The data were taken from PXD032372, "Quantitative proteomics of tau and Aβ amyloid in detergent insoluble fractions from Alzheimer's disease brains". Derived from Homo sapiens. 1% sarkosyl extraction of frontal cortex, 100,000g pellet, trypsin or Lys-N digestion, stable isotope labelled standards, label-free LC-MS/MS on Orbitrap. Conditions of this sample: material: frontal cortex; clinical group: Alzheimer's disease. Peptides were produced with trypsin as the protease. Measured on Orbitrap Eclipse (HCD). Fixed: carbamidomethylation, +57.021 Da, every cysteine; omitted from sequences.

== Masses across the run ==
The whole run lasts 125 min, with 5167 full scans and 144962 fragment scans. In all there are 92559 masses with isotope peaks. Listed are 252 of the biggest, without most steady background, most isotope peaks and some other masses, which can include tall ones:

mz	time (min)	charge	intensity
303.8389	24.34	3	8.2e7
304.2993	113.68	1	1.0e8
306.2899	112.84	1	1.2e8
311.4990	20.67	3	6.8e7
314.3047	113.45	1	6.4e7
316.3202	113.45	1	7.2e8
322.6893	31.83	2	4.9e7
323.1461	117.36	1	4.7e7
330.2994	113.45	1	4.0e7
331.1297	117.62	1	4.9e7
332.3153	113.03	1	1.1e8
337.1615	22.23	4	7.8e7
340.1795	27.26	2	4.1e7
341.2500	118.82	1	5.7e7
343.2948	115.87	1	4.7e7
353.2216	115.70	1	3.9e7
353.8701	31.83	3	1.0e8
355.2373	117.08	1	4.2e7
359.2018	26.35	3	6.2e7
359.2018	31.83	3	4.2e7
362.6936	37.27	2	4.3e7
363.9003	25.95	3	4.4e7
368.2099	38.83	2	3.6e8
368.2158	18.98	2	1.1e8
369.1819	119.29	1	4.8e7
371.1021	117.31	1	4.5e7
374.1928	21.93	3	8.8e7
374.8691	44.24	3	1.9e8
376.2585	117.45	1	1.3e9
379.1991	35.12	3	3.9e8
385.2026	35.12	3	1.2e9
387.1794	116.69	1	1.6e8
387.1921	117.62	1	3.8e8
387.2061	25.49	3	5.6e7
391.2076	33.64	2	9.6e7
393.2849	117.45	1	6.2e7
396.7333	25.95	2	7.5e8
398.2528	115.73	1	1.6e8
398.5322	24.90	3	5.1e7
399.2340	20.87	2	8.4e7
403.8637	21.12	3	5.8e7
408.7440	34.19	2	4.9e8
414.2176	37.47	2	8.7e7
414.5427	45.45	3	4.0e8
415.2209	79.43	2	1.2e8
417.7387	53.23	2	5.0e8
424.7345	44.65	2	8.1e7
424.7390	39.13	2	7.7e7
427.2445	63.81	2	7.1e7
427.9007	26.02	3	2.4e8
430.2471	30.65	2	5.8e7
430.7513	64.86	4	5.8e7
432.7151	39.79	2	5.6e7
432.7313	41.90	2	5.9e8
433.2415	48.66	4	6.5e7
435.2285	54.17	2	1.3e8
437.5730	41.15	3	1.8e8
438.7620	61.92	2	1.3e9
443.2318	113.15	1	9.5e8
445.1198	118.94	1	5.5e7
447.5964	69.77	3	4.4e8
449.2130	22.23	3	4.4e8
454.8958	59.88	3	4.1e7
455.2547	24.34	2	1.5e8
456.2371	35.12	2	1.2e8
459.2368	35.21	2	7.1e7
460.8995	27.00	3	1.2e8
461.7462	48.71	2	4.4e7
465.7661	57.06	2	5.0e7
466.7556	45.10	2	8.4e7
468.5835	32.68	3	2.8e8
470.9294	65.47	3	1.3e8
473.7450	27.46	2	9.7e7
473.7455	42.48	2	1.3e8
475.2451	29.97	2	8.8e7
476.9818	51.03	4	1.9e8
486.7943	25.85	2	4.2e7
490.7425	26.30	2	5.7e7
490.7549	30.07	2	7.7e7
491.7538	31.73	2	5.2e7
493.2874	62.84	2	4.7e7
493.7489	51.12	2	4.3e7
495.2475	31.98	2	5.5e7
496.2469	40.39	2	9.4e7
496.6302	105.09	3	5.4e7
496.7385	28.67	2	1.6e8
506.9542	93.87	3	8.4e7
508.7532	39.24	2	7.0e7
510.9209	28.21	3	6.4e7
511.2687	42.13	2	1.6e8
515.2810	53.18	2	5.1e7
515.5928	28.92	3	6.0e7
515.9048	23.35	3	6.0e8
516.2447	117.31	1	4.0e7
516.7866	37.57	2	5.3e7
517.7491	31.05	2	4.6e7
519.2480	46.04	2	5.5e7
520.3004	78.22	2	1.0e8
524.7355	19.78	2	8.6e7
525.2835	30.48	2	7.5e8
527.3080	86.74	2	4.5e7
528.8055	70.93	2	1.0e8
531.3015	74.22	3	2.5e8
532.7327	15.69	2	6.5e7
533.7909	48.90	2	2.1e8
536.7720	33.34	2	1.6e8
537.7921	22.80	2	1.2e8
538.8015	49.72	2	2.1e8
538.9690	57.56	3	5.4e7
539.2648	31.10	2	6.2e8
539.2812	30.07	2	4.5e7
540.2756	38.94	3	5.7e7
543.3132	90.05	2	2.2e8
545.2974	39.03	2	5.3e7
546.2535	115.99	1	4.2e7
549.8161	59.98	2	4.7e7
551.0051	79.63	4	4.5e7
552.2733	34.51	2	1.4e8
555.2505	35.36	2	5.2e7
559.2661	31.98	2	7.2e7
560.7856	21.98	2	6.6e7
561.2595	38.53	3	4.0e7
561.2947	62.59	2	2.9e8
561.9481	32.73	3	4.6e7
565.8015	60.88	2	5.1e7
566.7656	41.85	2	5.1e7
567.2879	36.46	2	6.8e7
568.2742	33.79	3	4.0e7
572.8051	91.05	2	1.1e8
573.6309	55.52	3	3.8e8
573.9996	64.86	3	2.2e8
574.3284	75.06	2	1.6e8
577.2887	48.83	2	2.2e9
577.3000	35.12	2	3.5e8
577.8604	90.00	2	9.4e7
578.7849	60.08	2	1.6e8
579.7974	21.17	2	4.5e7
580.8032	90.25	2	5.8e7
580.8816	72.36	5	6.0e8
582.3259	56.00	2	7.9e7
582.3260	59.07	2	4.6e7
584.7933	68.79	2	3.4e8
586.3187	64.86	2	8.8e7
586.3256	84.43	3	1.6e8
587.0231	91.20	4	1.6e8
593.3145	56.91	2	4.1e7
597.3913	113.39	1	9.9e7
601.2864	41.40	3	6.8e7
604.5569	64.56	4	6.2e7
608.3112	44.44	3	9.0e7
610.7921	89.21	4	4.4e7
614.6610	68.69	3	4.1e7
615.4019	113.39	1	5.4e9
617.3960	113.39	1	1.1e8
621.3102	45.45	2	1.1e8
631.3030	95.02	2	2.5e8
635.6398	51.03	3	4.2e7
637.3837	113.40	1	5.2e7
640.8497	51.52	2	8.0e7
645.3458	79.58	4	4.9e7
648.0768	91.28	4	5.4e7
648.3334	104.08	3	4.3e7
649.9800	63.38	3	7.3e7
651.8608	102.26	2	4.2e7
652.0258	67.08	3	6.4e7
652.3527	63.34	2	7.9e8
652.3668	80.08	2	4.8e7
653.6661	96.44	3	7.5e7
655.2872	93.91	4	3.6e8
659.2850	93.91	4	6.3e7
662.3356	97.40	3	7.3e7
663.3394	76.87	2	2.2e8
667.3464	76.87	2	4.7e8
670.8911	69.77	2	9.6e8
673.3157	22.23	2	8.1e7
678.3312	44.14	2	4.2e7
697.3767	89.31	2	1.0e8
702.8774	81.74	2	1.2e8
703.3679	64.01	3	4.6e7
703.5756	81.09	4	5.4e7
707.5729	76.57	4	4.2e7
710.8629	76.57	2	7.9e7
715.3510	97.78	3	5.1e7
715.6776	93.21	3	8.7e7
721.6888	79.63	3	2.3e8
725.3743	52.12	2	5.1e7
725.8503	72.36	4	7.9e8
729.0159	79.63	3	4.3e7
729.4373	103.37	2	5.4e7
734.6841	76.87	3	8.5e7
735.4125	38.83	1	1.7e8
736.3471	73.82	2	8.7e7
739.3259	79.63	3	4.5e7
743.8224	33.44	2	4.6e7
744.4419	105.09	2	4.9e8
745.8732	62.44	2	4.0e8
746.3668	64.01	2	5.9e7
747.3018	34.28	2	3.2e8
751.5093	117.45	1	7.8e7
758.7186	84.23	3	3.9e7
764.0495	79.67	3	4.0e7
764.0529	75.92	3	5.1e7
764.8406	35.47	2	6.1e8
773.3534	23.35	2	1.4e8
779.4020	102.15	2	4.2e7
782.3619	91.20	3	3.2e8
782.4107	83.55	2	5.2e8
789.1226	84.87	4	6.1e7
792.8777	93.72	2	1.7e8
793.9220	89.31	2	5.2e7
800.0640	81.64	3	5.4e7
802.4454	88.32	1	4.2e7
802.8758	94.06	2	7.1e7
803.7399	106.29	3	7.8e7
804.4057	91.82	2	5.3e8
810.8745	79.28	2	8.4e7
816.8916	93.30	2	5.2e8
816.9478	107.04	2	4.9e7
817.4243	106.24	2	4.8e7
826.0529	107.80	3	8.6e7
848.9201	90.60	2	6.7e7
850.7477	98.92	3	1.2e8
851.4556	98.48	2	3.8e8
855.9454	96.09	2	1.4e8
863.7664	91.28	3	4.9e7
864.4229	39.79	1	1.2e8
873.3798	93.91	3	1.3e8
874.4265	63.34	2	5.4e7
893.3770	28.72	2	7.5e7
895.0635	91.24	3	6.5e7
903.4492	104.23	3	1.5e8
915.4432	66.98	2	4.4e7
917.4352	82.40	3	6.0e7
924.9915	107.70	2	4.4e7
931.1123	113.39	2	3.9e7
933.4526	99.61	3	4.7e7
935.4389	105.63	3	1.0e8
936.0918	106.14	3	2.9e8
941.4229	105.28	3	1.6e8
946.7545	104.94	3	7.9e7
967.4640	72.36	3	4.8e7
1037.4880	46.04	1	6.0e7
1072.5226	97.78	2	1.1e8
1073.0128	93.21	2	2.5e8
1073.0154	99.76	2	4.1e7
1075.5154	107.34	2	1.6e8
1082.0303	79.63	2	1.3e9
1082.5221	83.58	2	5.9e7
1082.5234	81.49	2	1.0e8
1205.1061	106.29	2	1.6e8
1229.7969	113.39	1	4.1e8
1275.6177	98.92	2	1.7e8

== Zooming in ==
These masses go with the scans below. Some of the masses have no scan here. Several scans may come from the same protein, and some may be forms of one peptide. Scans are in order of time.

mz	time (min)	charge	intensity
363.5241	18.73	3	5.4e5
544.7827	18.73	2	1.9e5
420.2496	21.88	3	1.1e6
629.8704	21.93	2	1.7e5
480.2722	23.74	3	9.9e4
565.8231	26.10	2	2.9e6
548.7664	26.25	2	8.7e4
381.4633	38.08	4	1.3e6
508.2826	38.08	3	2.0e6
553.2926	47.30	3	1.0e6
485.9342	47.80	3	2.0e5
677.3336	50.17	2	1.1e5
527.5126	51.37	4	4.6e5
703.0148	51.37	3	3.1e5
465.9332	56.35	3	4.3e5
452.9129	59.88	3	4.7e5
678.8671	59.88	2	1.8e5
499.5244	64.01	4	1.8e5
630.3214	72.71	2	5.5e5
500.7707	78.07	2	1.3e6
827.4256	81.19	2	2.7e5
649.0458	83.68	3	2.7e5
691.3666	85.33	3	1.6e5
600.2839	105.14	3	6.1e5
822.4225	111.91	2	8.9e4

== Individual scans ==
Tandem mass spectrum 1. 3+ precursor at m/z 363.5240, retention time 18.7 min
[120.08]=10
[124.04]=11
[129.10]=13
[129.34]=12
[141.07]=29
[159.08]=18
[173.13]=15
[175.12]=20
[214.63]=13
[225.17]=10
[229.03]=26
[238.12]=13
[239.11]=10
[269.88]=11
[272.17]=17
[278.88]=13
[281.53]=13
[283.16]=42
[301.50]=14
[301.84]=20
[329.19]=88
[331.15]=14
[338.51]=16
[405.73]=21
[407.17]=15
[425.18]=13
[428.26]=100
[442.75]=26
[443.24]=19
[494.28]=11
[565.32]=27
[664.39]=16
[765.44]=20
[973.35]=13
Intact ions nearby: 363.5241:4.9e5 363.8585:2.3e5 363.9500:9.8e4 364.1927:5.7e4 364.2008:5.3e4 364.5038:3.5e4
ID: GEHTVHVGPR
Reliability: 0.99
Source protein: C2 calcium-dependent domain-containing protein 4C (C2CD4C, Q8TF44)
Labelled peaks: 159.08 is a2+ | 175.12 is y1+ | 214.63 is y4++ | 239.11 is internal HT | 272.17 is y2+ | 283.16 is y5++ | 301.50 is y8+++ | 329.19 is y3+ | 331.15 is b6++ | 407.17 is b4-H2O+ | 425.18 is b4+ | 428.26 is y4+ | 442.75 is y8-H2O++ | 443.24 is y8-NH3++ | 565.32 is y5+ | 664.39 is y6+ | 765.44 is y7+

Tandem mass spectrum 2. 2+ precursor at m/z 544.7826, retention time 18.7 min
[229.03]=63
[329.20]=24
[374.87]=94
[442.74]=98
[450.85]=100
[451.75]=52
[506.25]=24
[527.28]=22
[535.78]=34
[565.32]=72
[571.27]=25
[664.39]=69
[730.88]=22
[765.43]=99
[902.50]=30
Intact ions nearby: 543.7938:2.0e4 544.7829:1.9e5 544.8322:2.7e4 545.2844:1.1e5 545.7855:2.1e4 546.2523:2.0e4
The same neutral mass as scan 1, at another charge and at about the same time. The peaks in common include that scan's y3+, y5+, y6+ and y7+.
ID: GEHTVHVGPR
Reliability: 0.99
Source protein: C2 calcium-dependent domain-containing protein 4C (C2CD4C, Q8TF44)
Labelled peaks: 329.20 is y3+ | 442.74 is y8-H2O++ | 451.75 is y8++ | 535.78 is prec-H2O++ | 565.32 is y5+ | 664.39 is y6+ | 765.43 is y7+ | 902.50 is y8+

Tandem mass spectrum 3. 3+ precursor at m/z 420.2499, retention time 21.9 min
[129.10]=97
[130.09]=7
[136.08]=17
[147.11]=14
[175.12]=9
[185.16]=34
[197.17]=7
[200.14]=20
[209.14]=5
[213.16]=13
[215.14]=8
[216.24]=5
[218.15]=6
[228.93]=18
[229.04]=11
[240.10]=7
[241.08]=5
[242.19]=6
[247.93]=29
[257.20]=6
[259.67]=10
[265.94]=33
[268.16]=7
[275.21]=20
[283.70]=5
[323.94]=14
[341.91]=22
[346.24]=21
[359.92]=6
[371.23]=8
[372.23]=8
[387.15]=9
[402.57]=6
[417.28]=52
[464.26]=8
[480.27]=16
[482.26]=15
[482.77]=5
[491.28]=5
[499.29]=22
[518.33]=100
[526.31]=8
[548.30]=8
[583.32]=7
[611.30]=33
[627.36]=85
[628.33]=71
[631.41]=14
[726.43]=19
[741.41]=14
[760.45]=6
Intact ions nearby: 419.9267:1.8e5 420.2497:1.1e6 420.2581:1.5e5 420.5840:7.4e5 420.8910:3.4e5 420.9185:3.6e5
ID: KIEQELTAAKK
Reliability: 0.99
Source protein: Charged multivesicular body protein 4b (CHMP4B, Q9H444)
Labelled peaks: 129.10 is y1-H2O+ | 130.09 is y1-NH3+ | 147.11 is y1+ | 200.14 is internal AK | 209.14 is y4++ | 215.14 is internal LT | 242.19 is b2+ | 257.20 is y2-H2O+ | 259.67 is y5++ | 275.21 is y2+ | 346.24 is y3+ | 371.23 is b3+ | 387.15 is internal EQE | 417.28 is y4+ | 482.26 is b4-NH3+ | 499.29 is b4+ | 518.33 is y5+ | 548.30 is b10-NH3++ | 611.30 is b5-NH3+ | 628.33 is b5+ | 631.41 is y6+ | 741.41 is b6+ | 760.45 is y7+

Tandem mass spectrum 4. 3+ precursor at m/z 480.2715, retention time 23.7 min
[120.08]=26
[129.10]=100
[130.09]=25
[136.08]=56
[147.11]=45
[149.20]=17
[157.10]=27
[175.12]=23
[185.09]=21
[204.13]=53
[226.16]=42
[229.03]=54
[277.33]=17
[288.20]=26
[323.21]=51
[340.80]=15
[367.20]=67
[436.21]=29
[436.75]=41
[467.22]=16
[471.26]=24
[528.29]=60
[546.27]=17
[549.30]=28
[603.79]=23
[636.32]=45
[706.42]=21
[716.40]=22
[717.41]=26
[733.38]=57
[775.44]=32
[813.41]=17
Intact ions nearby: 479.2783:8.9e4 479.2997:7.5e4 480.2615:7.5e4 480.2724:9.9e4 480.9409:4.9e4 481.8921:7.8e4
ID: TGPKPPKPSLSSSR
Reliability: 0.90
Source protein: Guanylate cyclase soluble subunit alpha-2 (GUCY1A2, P33402)
Labelled peaks: 175.12 is y1+ | 323.21 is internal PKP | 367.20 is y7++ | 436.21 is y4+ | 436.75 is b9-H2O++ | 471.26 is y9-NH3++ | 528.29 is y10++ | 549.30 is y5+ | 636.32 is y6+ | 706.42 is b7+ | 733.38 is y7+

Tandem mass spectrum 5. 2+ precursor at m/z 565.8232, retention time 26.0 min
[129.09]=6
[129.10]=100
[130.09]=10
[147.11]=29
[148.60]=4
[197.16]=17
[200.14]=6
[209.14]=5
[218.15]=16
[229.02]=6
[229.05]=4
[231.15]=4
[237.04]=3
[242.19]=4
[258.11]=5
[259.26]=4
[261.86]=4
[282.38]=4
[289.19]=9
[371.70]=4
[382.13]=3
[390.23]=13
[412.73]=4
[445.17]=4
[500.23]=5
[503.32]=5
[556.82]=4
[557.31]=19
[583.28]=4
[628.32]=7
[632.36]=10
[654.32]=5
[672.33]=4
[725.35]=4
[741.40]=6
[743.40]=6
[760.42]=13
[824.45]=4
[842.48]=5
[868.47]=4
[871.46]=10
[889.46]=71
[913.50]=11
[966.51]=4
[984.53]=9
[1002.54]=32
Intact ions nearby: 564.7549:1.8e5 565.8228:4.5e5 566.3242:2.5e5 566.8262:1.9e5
Relative to scan 3, the neutral mass is about 128.10 Da lighter. Recurring here: that scan's b2+, b5+ and y1+. Shifted by that mass: that scan's y3+ to 218.15 (y2+ here), y4+ to 289.19 (y3+ here), y5+ to 390.23 (y4+ here), y6+ to 503.32 (y5+ here), y7+ to 632.36 (y6+ here).
ID: KIEQELTAAK
Reliability: 0.99
Source protein: Charged multivesicular body protein 4b (CHMP4B, Q9H444)
Labelled peaks: 129.10 is y1-H2O+ | 130.09 is y1-NH3+ | 147.11 is y1+ | 200.14 is y2-H2O+ | 218.15 is y2+ | 242.19 is b2+ | 258.11 is internal EQ | 289.19 is y3+ | 390.23 is y4+ | 412.73 is b7-H2O++ | 500.23 is internal IEQE | 503.32 is y5+ | 556.82 is prec-H2O++ | 557.31 is prec-NH3++ | 628.32 is b5+ | 632.36 is y6+ | 743.40 is y7-NH3+ | 760.42 is y7+ | 824.45 is b7-H2O+ | 871.46 is y8-H2O+ | 889.46 is y8+ | 913.50 is b8+ | 966.51 is b9-H2O+ | 984.53 is b9+ | 1002.54 is y9+

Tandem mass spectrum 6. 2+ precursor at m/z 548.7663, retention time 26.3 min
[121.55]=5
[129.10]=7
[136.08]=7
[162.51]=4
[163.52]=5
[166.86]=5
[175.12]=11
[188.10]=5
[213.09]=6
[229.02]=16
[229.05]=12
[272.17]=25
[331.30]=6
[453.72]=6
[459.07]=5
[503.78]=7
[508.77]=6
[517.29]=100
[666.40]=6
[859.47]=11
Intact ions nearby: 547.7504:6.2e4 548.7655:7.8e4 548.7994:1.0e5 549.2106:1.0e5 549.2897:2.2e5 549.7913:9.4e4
ID: unknown

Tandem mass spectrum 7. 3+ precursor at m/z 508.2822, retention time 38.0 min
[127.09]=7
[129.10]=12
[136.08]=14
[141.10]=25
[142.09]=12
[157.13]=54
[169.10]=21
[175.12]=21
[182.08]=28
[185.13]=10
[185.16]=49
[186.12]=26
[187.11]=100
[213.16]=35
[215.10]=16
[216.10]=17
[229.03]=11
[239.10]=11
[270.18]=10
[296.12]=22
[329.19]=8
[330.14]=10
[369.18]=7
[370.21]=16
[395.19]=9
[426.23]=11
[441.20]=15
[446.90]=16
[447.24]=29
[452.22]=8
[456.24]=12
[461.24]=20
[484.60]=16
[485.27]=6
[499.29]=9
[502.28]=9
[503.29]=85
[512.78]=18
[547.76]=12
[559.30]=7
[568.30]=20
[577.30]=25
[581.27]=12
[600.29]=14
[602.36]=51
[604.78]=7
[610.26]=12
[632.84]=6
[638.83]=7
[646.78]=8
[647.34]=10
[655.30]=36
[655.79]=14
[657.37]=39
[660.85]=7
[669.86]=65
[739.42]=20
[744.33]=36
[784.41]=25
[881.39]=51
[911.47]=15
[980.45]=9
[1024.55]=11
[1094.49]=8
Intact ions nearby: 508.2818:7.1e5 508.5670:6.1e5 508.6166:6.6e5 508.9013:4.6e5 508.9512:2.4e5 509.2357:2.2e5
ID: VSQALIRSFSSTAR
Reliability: 0.90
Source protein: Cytochrome c oxidase subunit 7A1, mitochondrial (COX7A1, P24310)
Labelled peaks: 169.10 is b2-H2O+ | 175.12 is y1+ | 187.11 is b2+ | 499.29 is b5+ | 502.28 is prec-H2O+++ | 512.78 is y9++ | 911.47 is y8+ | 1024.55 is y9+
Probable second peptide in the scan: DVTNNVHYENYR (3+), giving 215.10 is b2+ | 452.22 is y3+ | 581.27 is y4+ | 744.33 is y5+ | 881.39 is y6+ | 1094.49 is y8+

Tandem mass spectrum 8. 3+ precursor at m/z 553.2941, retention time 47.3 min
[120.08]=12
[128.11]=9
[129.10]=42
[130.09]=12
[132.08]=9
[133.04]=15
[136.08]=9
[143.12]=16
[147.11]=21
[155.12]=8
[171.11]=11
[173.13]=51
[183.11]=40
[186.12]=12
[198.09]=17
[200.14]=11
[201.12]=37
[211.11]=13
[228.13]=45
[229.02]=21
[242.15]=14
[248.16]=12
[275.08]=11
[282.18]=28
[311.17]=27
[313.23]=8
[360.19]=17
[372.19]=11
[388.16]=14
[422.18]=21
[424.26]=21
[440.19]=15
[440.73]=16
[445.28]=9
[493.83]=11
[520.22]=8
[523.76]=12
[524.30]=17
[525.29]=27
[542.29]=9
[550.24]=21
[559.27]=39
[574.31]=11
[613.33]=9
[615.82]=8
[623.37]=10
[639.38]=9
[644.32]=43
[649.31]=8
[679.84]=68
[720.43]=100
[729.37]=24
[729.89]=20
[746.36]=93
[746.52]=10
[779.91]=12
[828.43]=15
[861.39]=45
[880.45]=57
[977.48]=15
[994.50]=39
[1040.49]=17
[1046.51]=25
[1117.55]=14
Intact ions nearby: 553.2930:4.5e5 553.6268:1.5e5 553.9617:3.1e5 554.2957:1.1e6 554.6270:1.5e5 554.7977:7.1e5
ID: VTVAGLAGKDPVQCSR
Reliability: 0.99
Source protein: Parkinson disease protein 7 (PARK7, Q99497)
Labelled peaks: 133.04 is immonium C(cam) | 143.12 is internal VA-CO | 171.11 is internal VA | 173.13 is a2+ | 183.11 is b2-H2O+ | 186.12 is internal GK | 200.14 is internal VQ-CO | 201.12 is b2+ | 228.13 is internal VQ | 242.15 is internal AGL | 282.18 is b3-H2O+ | 372.19 is internal AGKD | 388.16 is internal VQC | 422.18 is y3+ | 523.76 is y9++ | 550.24 is y4+ | 559.27 is y10++ | 615.82 is y11++ | 644.32 is y12++ | 649.31 is y5+ | 679.84 is y13++ | 729.37 is y14++ | 746.36 is y6+ | 779.91 is y15++ | 861.39 is y7+ | 1046.51 is y9+ | 1117.55 is y10+

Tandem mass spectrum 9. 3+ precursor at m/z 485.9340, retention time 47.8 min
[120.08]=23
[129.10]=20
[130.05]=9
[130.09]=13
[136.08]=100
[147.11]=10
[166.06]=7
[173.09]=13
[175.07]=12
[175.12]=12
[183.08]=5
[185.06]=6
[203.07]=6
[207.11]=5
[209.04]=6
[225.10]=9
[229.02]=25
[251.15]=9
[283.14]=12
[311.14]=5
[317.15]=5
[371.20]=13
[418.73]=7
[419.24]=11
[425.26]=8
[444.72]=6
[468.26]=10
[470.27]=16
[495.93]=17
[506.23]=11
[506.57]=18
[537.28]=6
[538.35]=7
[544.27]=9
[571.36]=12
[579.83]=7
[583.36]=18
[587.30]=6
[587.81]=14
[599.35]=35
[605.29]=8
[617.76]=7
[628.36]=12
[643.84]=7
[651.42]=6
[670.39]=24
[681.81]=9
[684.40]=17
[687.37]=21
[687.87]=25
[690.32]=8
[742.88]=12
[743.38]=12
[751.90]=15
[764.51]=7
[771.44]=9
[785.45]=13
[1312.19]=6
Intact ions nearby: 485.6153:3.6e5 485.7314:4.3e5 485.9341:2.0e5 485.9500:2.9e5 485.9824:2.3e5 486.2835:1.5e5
ID: EAPPCHLLIIHR
Reliability: 0.90
Source protein: Kinase suppressor of Ras 2 (KSR2, Q6VAB6)
Labelled peaks: 173.09 is a2+ | 175.12 is y1+ | 183.08 is b2-H2O+ | 419.24 is y10+++ | 425.26 is y3+ | 538.35 is y4+ | 579.83 is y9++ | 628.36 is y10++ | 651.42 is y5+ | 764.51 is y6+

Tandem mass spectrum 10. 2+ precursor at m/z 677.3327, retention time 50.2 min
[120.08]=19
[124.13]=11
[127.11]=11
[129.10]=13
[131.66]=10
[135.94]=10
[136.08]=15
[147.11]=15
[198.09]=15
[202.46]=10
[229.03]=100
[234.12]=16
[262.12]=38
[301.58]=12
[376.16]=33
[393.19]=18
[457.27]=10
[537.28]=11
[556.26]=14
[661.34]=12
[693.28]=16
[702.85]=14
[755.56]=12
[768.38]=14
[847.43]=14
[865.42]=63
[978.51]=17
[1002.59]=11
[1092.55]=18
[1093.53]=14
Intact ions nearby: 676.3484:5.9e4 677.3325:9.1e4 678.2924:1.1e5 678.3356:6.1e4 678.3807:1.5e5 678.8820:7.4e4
ID: NFNLPASHYYK
Reliability: 0.99
Source protein: Kinase suppressor of Ras 2 (KSR2, Q6VAB6)
Labelled peaks: 120.08 is immonium F | 129.10 is y1-H2O+ | 136.08 is immonium Y | 147.11 is y1+ | 234.12 is a2+ | 262.12 is b2+ | 376.16 is b3+ | 393.19 is internal PASH | 556.26 is internal PASHY | 768.38 is y6+ | 865.42 is y7+ | 978.51 is y8+ | 1092.55 is y9+

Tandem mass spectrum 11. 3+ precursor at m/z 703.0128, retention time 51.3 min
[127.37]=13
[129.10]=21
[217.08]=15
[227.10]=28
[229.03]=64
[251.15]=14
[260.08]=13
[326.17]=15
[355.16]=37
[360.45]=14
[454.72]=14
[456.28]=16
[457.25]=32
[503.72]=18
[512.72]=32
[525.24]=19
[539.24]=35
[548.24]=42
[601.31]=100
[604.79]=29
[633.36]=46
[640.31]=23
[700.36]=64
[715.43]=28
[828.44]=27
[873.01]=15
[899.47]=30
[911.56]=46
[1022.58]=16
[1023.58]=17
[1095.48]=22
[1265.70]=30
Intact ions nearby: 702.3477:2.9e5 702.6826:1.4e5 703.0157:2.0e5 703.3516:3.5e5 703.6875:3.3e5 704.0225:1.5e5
ID: ESLFHSEHGALAQVGSPGAGR
Reliability: 0.90
Source protein: C2 calcium-dependent domain-containing protein 4C (C2CD4C, Q8TF44)
Labelled peaks: 217.08 is b2+ | 457.25 is y5+ | 503.72 is b9-H2O++ | 512.72 is b9++ | 539.24 is b10-H2O++ | 548.24 is b10++ | 601.31 is y7+ | 604.79 is b11++ | 640.31 is b12++ | 700.36 is y8+ | 828.44 is y9+ | 899.47 is y10+ | 1095.48 is b10+

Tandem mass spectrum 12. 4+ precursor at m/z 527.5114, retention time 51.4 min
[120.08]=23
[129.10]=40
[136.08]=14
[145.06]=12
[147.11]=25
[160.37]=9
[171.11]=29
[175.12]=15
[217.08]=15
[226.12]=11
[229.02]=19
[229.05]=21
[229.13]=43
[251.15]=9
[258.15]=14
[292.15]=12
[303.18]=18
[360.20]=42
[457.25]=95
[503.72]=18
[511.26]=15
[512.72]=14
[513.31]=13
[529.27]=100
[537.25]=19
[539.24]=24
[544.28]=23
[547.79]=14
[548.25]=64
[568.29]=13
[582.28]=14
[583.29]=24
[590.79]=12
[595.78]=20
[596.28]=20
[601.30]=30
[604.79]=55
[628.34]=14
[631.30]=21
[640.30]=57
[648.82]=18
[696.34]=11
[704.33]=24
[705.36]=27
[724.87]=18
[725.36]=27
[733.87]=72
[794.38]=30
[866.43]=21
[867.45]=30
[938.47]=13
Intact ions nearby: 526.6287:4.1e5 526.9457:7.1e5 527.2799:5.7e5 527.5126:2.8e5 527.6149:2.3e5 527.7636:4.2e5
Same neutral mass as scan 11, in a different charge state and at about the same time. Recurring here: that scan's b2+, b9++, b10++, b11++, b12++, y5+ and y7+.
ID: ESLFHSEHGALAQVGSPGAGR
Reliability: 0.99
Source protein: C2 calcium-dependent domain-containing protein 4C (C2CD4C, Q8TF44)
Labelled peaks: 120.08 is immonium F | 145.06 is internal GS | 175.12 is y1+ | 217.08 is b2+ | 226.12 is internal PGA | 229.13 is y5++ | 292.15 is y7-H2O++ | 303.18 is y3+ | 360.20 is y4+ | 457.25 is y5+ | 503.72 is b9-H2O++ | 512.72 is b9++ | 539.24 is b10-H2O++ | 544.28 is y6+ | 548.25 is b10++ | 583.29 is b17+++ | 595.78 is b11-H2O++ | 596.28 is b5-H2O+ | 601.30 is y7+ | 604.79 is b11++ | 631.30 is b12-H2O++ | 640.30 is b12++ | 704.33 is b13++

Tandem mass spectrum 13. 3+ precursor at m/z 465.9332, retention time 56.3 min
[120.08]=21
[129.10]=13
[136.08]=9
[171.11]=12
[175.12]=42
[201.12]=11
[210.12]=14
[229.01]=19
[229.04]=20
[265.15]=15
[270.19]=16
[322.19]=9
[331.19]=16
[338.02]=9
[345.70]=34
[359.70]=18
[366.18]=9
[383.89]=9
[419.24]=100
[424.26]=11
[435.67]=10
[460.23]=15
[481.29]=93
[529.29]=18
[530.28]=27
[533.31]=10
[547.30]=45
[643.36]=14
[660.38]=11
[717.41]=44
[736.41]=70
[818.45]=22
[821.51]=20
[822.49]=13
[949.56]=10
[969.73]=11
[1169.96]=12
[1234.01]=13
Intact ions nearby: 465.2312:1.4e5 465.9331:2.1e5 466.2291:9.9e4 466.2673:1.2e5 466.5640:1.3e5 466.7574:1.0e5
ID: RLPGGPTGLQPFR
Reliability: 0.99
Source protein: Kelch repeat and BTB domain-containing protein 11 (KBTBD11, O94819)
Labelled peaks: 120.08 is immonium F | 171.11 is internal GL | 175.12 is y1+ | 210.12 is y3++ | 270.19 is b2+ | 322.19 is y2+ | 331.19 is b7-H2O++ | 359.70 is b8-H2O++ | 419.24 is y3+ | 424.26 is b4+ | 481.29 is b5+ | 529.29 is b11-NH3++ | 530.28 is y4-NH3+ | 547.30 is y4+ | 643.36 is y5-NH3+ | 660.38 is y5+ | 717.41 is y6+ | 736.41 is b8+ | 818.45 is y7+

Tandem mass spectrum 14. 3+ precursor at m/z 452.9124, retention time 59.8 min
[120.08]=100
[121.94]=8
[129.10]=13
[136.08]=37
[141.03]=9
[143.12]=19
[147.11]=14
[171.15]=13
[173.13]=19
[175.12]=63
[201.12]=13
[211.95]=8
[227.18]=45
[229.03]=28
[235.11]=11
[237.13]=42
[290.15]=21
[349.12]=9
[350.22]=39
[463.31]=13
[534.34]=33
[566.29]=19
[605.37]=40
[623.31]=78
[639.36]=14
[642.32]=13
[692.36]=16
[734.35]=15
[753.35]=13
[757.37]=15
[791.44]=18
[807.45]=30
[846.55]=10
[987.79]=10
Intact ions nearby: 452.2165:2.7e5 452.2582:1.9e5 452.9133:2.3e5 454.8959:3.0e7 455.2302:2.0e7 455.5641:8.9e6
ID: VHLLAAEGLYDR
Reliability: 0.99
Source protein: C2 calcium-dependent domain-containing protein 4C (C2CD4C, Q8TF44)
Labelled peaks: 136.08 is immonium Y | 175.12 is y1+ | 227.18 is internal LL | 237.13 is b2+ | 290.15 is y2+ | 350.22 is b3+ | 534.34 is b5+ | 566.29 is y4+ | 605.37 is b6+ | 623.31 is y5+ | 734.35 is y6-H2O+ | 791.44 is b8+

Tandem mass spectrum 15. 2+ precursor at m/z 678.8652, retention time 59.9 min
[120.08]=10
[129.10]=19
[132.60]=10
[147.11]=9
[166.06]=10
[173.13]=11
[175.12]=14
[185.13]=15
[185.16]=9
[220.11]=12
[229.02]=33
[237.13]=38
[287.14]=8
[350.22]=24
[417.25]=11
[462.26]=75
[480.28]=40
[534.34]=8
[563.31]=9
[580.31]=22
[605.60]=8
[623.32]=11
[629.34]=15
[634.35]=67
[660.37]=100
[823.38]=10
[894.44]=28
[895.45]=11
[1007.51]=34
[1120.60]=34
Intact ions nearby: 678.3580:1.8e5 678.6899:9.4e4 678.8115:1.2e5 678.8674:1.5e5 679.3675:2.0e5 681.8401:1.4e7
Same neutral mass as scan 14, in a different charge state and at about the same time. The peaks in common include that scan's b2+, b3+, b5+, y1+ and y5+.
ID: VHLLAAEGLYDR
Reliability: 0.99
Source protein: C2 calcium-dependent domain-containing protein 4C (C2CD4C, Q8TF44)
Labelled peaks: 175.12 is y1+ | 237.13 is b2+ | 350.22 is b3+ | 534.34 is b5+ | 623.32 is y5+ | 629.34 is y11++ | 823.38 is y7+ | 894.44 is y8+ | 1007.51 is y9+ | 1120.60 is y10+

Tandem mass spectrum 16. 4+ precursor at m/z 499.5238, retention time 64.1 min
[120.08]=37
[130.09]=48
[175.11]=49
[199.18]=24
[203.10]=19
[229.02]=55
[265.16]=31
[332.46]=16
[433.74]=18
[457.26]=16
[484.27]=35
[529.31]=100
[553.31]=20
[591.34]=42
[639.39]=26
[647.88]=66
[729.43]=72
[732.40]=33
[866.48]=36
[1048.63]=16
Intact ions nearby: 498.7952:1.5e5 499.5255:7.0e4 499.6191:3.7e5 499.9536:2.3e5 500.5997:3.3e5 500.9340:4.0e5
ID: IRTLNADLMTLSHREPK
Reliability: 0.60
Source protein: Laminin subunit alpha-1 (LAMA1, P25391), if the peptide is right
Labelled peaks: 130.09 is y1-NH3+ | 265.16 is y4++ | 433.74 is y7++ | 484.27 is y8++ | 529.31 is y4+ | 866.48 is y7+

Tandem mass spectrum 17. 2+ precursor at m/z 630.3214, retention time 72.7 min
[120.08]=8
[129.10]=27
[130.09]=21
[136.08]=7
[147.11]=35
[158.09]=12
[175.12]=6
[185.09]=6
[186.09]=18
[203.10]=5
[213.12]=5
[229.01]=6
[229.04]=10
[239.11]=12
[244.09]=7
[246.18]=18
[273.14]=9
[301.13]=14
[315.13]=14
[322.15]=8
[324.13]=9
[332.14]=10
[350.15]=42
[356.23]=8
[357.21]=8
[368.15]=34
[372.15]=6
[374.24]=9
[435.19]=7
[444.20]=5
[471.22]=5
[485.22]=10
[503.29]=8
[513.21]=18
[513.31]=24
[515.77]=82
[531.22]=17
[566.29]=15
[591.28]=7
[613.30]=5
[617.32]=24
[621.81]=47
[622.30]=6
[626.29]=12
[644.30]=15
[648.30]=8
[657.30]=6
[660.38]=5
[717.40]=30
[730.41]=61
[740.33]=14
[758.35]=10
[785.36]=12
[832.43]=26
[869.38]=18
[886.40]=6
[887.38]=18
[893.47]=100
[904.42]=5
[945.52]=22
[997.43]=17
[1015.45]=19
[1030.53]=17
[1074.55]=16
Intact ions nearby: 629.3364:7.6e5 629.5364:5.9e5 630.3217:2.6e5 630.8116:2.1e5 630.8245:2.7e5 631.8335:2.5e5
ID: NAELDGFPQLR
Reliability: 0.99
Source protein: Kinase suppressor of Ras 2 (KSR2, Q6VAB6)
Labelled peaks: 120.08 is immonium F | 158.09 is a2+ | 175.12 is y1+ | 186.09 is b2+ | 315.13 is b3+ | 513.31 is y4+ | 621.81 is prec-NH3++ | 660.38 is y5+ | 717.40 is y6+ | 832.43 is y7+ | 945.52 is y8+ | 1074.55 is y9+

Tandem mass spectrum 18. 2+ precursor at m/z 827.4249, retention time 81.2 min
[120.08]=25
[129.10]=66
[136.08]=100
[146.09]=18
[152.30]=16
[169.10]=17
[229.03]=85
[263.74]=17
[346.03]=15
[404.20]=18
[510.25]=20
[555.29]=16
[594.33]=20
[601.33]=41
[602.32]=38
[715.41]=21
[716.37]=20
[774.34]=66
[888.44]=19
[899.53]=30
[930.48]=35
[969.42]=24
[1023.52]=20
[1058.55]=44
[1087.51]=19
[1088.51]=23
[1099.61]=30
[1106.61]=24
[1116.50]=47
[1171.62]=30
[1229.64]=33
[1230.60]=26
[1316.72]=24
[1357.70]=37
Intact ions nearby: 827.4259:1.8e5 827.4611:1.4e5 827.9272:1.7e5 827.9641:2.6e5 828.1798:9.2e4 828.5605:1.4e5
ID: APQEEAEALLELQGR
Reliability: 0.90
Source protein: Kinesin-like protein KIFC2 (KIFC2, Q96AC6)
Labelled peaks: 169.10 is b2+ | 602.32 is y5+ | 715.41 is y6+ | 899.53 is y8+ | 1099.61 is y10+ | 1357.70 is y12+

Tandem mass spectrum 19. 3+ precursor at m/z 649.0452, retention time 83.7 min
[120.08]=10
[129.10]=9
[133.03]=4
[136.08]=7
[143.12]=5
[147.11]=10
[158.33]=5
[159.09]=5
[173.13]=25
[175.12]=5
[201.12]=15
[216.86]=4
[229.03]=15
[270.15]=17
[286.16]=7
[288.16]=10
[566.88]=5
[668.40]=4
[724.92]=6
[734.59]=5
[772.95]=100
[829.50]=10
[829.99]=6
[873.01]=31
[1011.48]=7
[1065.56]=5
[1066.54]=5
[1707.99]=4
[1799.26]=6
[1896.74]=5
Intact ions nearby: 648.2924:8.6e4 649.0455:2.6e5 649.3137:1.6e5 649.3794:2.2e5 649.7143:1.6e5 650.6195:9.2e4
ID: SLSLPILRPAGTGPPALER
Reliability: 0.90
Source protein: Pleckstrin homology domain-containing family G member 5 (PLEKHG5, O94827)
Labelled peaks: 173.13 is a2+ | 175.12 is y1+ | 201.12 is b2+ | 270.15 is b3-H2O+ | 288.16 is b3+ | 772.95 is y15++ | 829.50 is y16++ | 873.01 is y17++ | 1065.56 is y11+

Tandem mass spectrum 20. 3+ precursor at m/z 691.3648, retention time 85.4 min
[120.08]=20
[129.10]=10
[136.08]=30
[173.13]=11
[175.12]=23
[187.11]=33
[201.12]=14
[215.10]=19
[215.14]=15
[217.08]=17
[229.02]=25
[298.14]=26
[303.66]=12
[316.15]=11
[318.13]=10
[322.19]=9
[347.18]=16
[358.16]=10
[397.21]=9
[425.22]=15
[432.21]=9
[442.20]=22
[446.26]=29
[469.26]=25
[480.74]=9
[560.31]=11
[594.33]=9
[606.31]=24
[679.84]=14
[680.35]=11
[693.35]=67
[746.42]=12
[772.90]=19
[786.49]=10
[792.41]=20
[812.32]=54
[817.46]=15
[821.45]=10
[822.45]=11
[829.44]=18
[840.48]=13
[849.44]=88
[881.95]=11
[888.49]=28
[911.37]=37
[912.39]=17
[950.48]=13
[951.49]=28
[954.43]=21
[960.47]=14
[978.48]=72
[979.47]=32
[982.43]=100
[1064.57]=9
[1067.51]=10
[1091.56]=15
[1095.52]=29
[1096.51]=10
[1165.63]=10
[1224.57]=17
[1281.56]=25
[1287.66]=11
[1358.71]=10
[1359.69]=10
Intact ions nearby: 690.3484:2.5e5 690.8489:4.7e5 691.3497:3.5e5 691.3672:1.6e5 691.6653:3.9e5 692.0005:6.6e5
ID: DVTVLSVAEEQDLLKQER
Reliability: 0.99
Source protein: Zinc finger protein 638 (ZNF638, Q14966)
Labelled peaks: 175.12 is y1+ | 187.11 is a2+ | 215.10 is b2+ | 298.14 is b3-H2O+ | 316.15 is b3+ | 397.21 is b4-H2O+ | 432.21 is y3+ | 560.31 is y4+ | 679.84 is y11++ | 772.90 is y13++ | 786.49 is y6+ | 829.44 is y14++ | 1287.66 is y10+ | 1358.71 is y11+

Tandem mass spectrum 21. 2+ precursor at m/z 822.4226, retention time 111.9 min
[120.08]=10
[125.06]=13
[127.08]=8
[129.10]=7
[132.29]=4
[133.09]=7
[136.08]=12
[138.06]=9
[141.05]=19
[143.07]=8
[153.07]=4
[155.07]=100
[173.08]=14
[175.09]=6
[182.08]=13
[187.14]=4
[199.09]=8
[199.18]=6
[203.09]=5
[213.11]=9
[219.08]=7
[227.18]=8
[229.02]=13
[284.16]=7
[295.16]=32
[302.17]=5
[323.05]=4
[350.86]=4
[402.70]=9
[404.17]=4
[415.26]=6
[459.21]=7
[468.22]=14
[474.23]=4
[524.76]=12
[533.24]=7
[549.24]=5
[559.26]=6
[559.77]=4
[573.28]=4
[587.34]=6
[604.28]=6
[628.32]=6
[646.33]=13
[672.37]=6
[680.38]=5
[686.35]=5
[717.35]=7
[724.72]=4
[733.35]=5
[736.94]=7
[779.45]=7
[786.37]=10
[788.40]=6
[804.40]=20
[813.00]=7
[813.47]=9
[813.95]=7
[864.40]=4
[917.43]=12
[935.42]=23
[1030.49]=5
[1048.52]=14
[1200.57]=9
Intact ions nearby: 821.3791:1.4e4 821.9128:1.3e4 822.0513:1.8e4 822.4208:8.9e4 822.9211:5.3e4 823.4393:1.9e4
ID: AMTTGAIAAM[Oxidation]LSTILY
Reliability: 0.95
Source protein: Proteasome subunit beta type-1 (PSMB1, P20618)
Labelled peaks: 136.08 is immonium Y | 175.09 is a2+ | 182.08 is y1+ | 203.09 is b2+ | 284.16 is internal LST-H2O | 295.16 is y2+ | 302.17 is internal LST | 533.24 is b6+ | 628.32 is b7-H2O+ | 646.33 is b7+ | 717.35 is b8+ | 788.40 is b9+ | 917.43 is b10-H2O+ | 935.42 is b10+ | 1030.49 is b11-H2O+ | 1048.52 is b11+

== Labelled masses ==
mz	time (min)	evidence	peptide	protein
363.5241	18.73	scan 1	GEHTVHVGPR	C2CD4C
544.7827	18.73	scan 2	GEHTVHVGPR	C2CD4C
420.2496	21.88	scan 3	KIEQELTAAKK	CHMP4B
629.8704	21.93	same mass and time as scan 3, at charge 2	KIEQELTAAKK	CHMP4B
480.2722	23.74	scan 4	TGPKPPKPSLSSSR	GUCY1A2
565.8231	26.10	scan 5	KIEQELTAAK	CHMP4B
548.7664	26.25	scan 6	unassigned	-
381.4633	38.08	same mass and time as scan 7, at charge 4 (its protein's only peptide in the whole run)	VSQALIRSFSSTAR	COX7A1 (rests on one peptide)
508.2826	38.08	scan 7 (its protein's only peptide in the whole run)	VSQALIRSFSSTAR	COX7A1 (rests on one peptide)
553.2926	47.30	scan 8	VTVAGLAGKDPVQCSR	PARK7
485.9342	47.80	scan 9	EAPPCHLLIIHR	KSR2
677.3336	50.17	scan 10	NFNLPASHYYK	KSR2
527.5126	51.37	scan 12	ESLFHSEHGALAQVGSPGAGR	C2CD4C
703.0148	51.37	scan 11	ESLFHSEHGALAQVGSPGAGR	C2CD4C
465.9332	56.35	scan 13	RLPGGPTGLQPFR	KBTBD11
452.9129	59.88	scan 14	VHLLAAEGLYDR	C2CD4C
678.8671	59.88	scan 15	VHLLAAEGLYDR	C2CD4C
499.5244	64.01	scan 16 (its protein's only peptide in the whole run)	IRTLNADLMTLSHREPK (uncertain)	LAMA1, if the peptide is right (rests on one peptide)
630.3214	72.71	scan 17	NAELDGFPQLR	KSR2
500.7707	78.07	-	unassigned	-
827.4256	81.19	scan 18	APQEEAEALLELQGR	KIFC2
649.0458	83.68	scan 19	SLSLPILRPAGTGPPALER	PLEKHG5
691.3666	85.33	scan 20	DVTVLSVAEEQDLLKQER	ZNF638
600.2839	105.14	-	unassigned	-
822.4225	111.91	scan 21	AMTTGAIAAM[Oxidation]LSTILY	PSMB1

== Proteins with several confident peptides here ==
- Scans 1, 2, 11, 12, 14 and 15: 3 peptides of C2 calcium-dependent domain-containing protein 4C (C2CD4C, Q8TF44). These scans cover residues 163-183, 297-306 and 324-335 of its 421 residues.
- Scans 3 and 5: 2 peptides of Charged multivesicular body protein 4b (CHMP4B, Q9H444). These scans cover residues 46-56 of its 224 residues.
- Scans 9, 10 and 17: 3 peptides of Kinase suppressor of Ras 2 (KSR2, Q6VAB6). These scans cover residues 83-93, 452-463 and 558-568 of its 950 residues.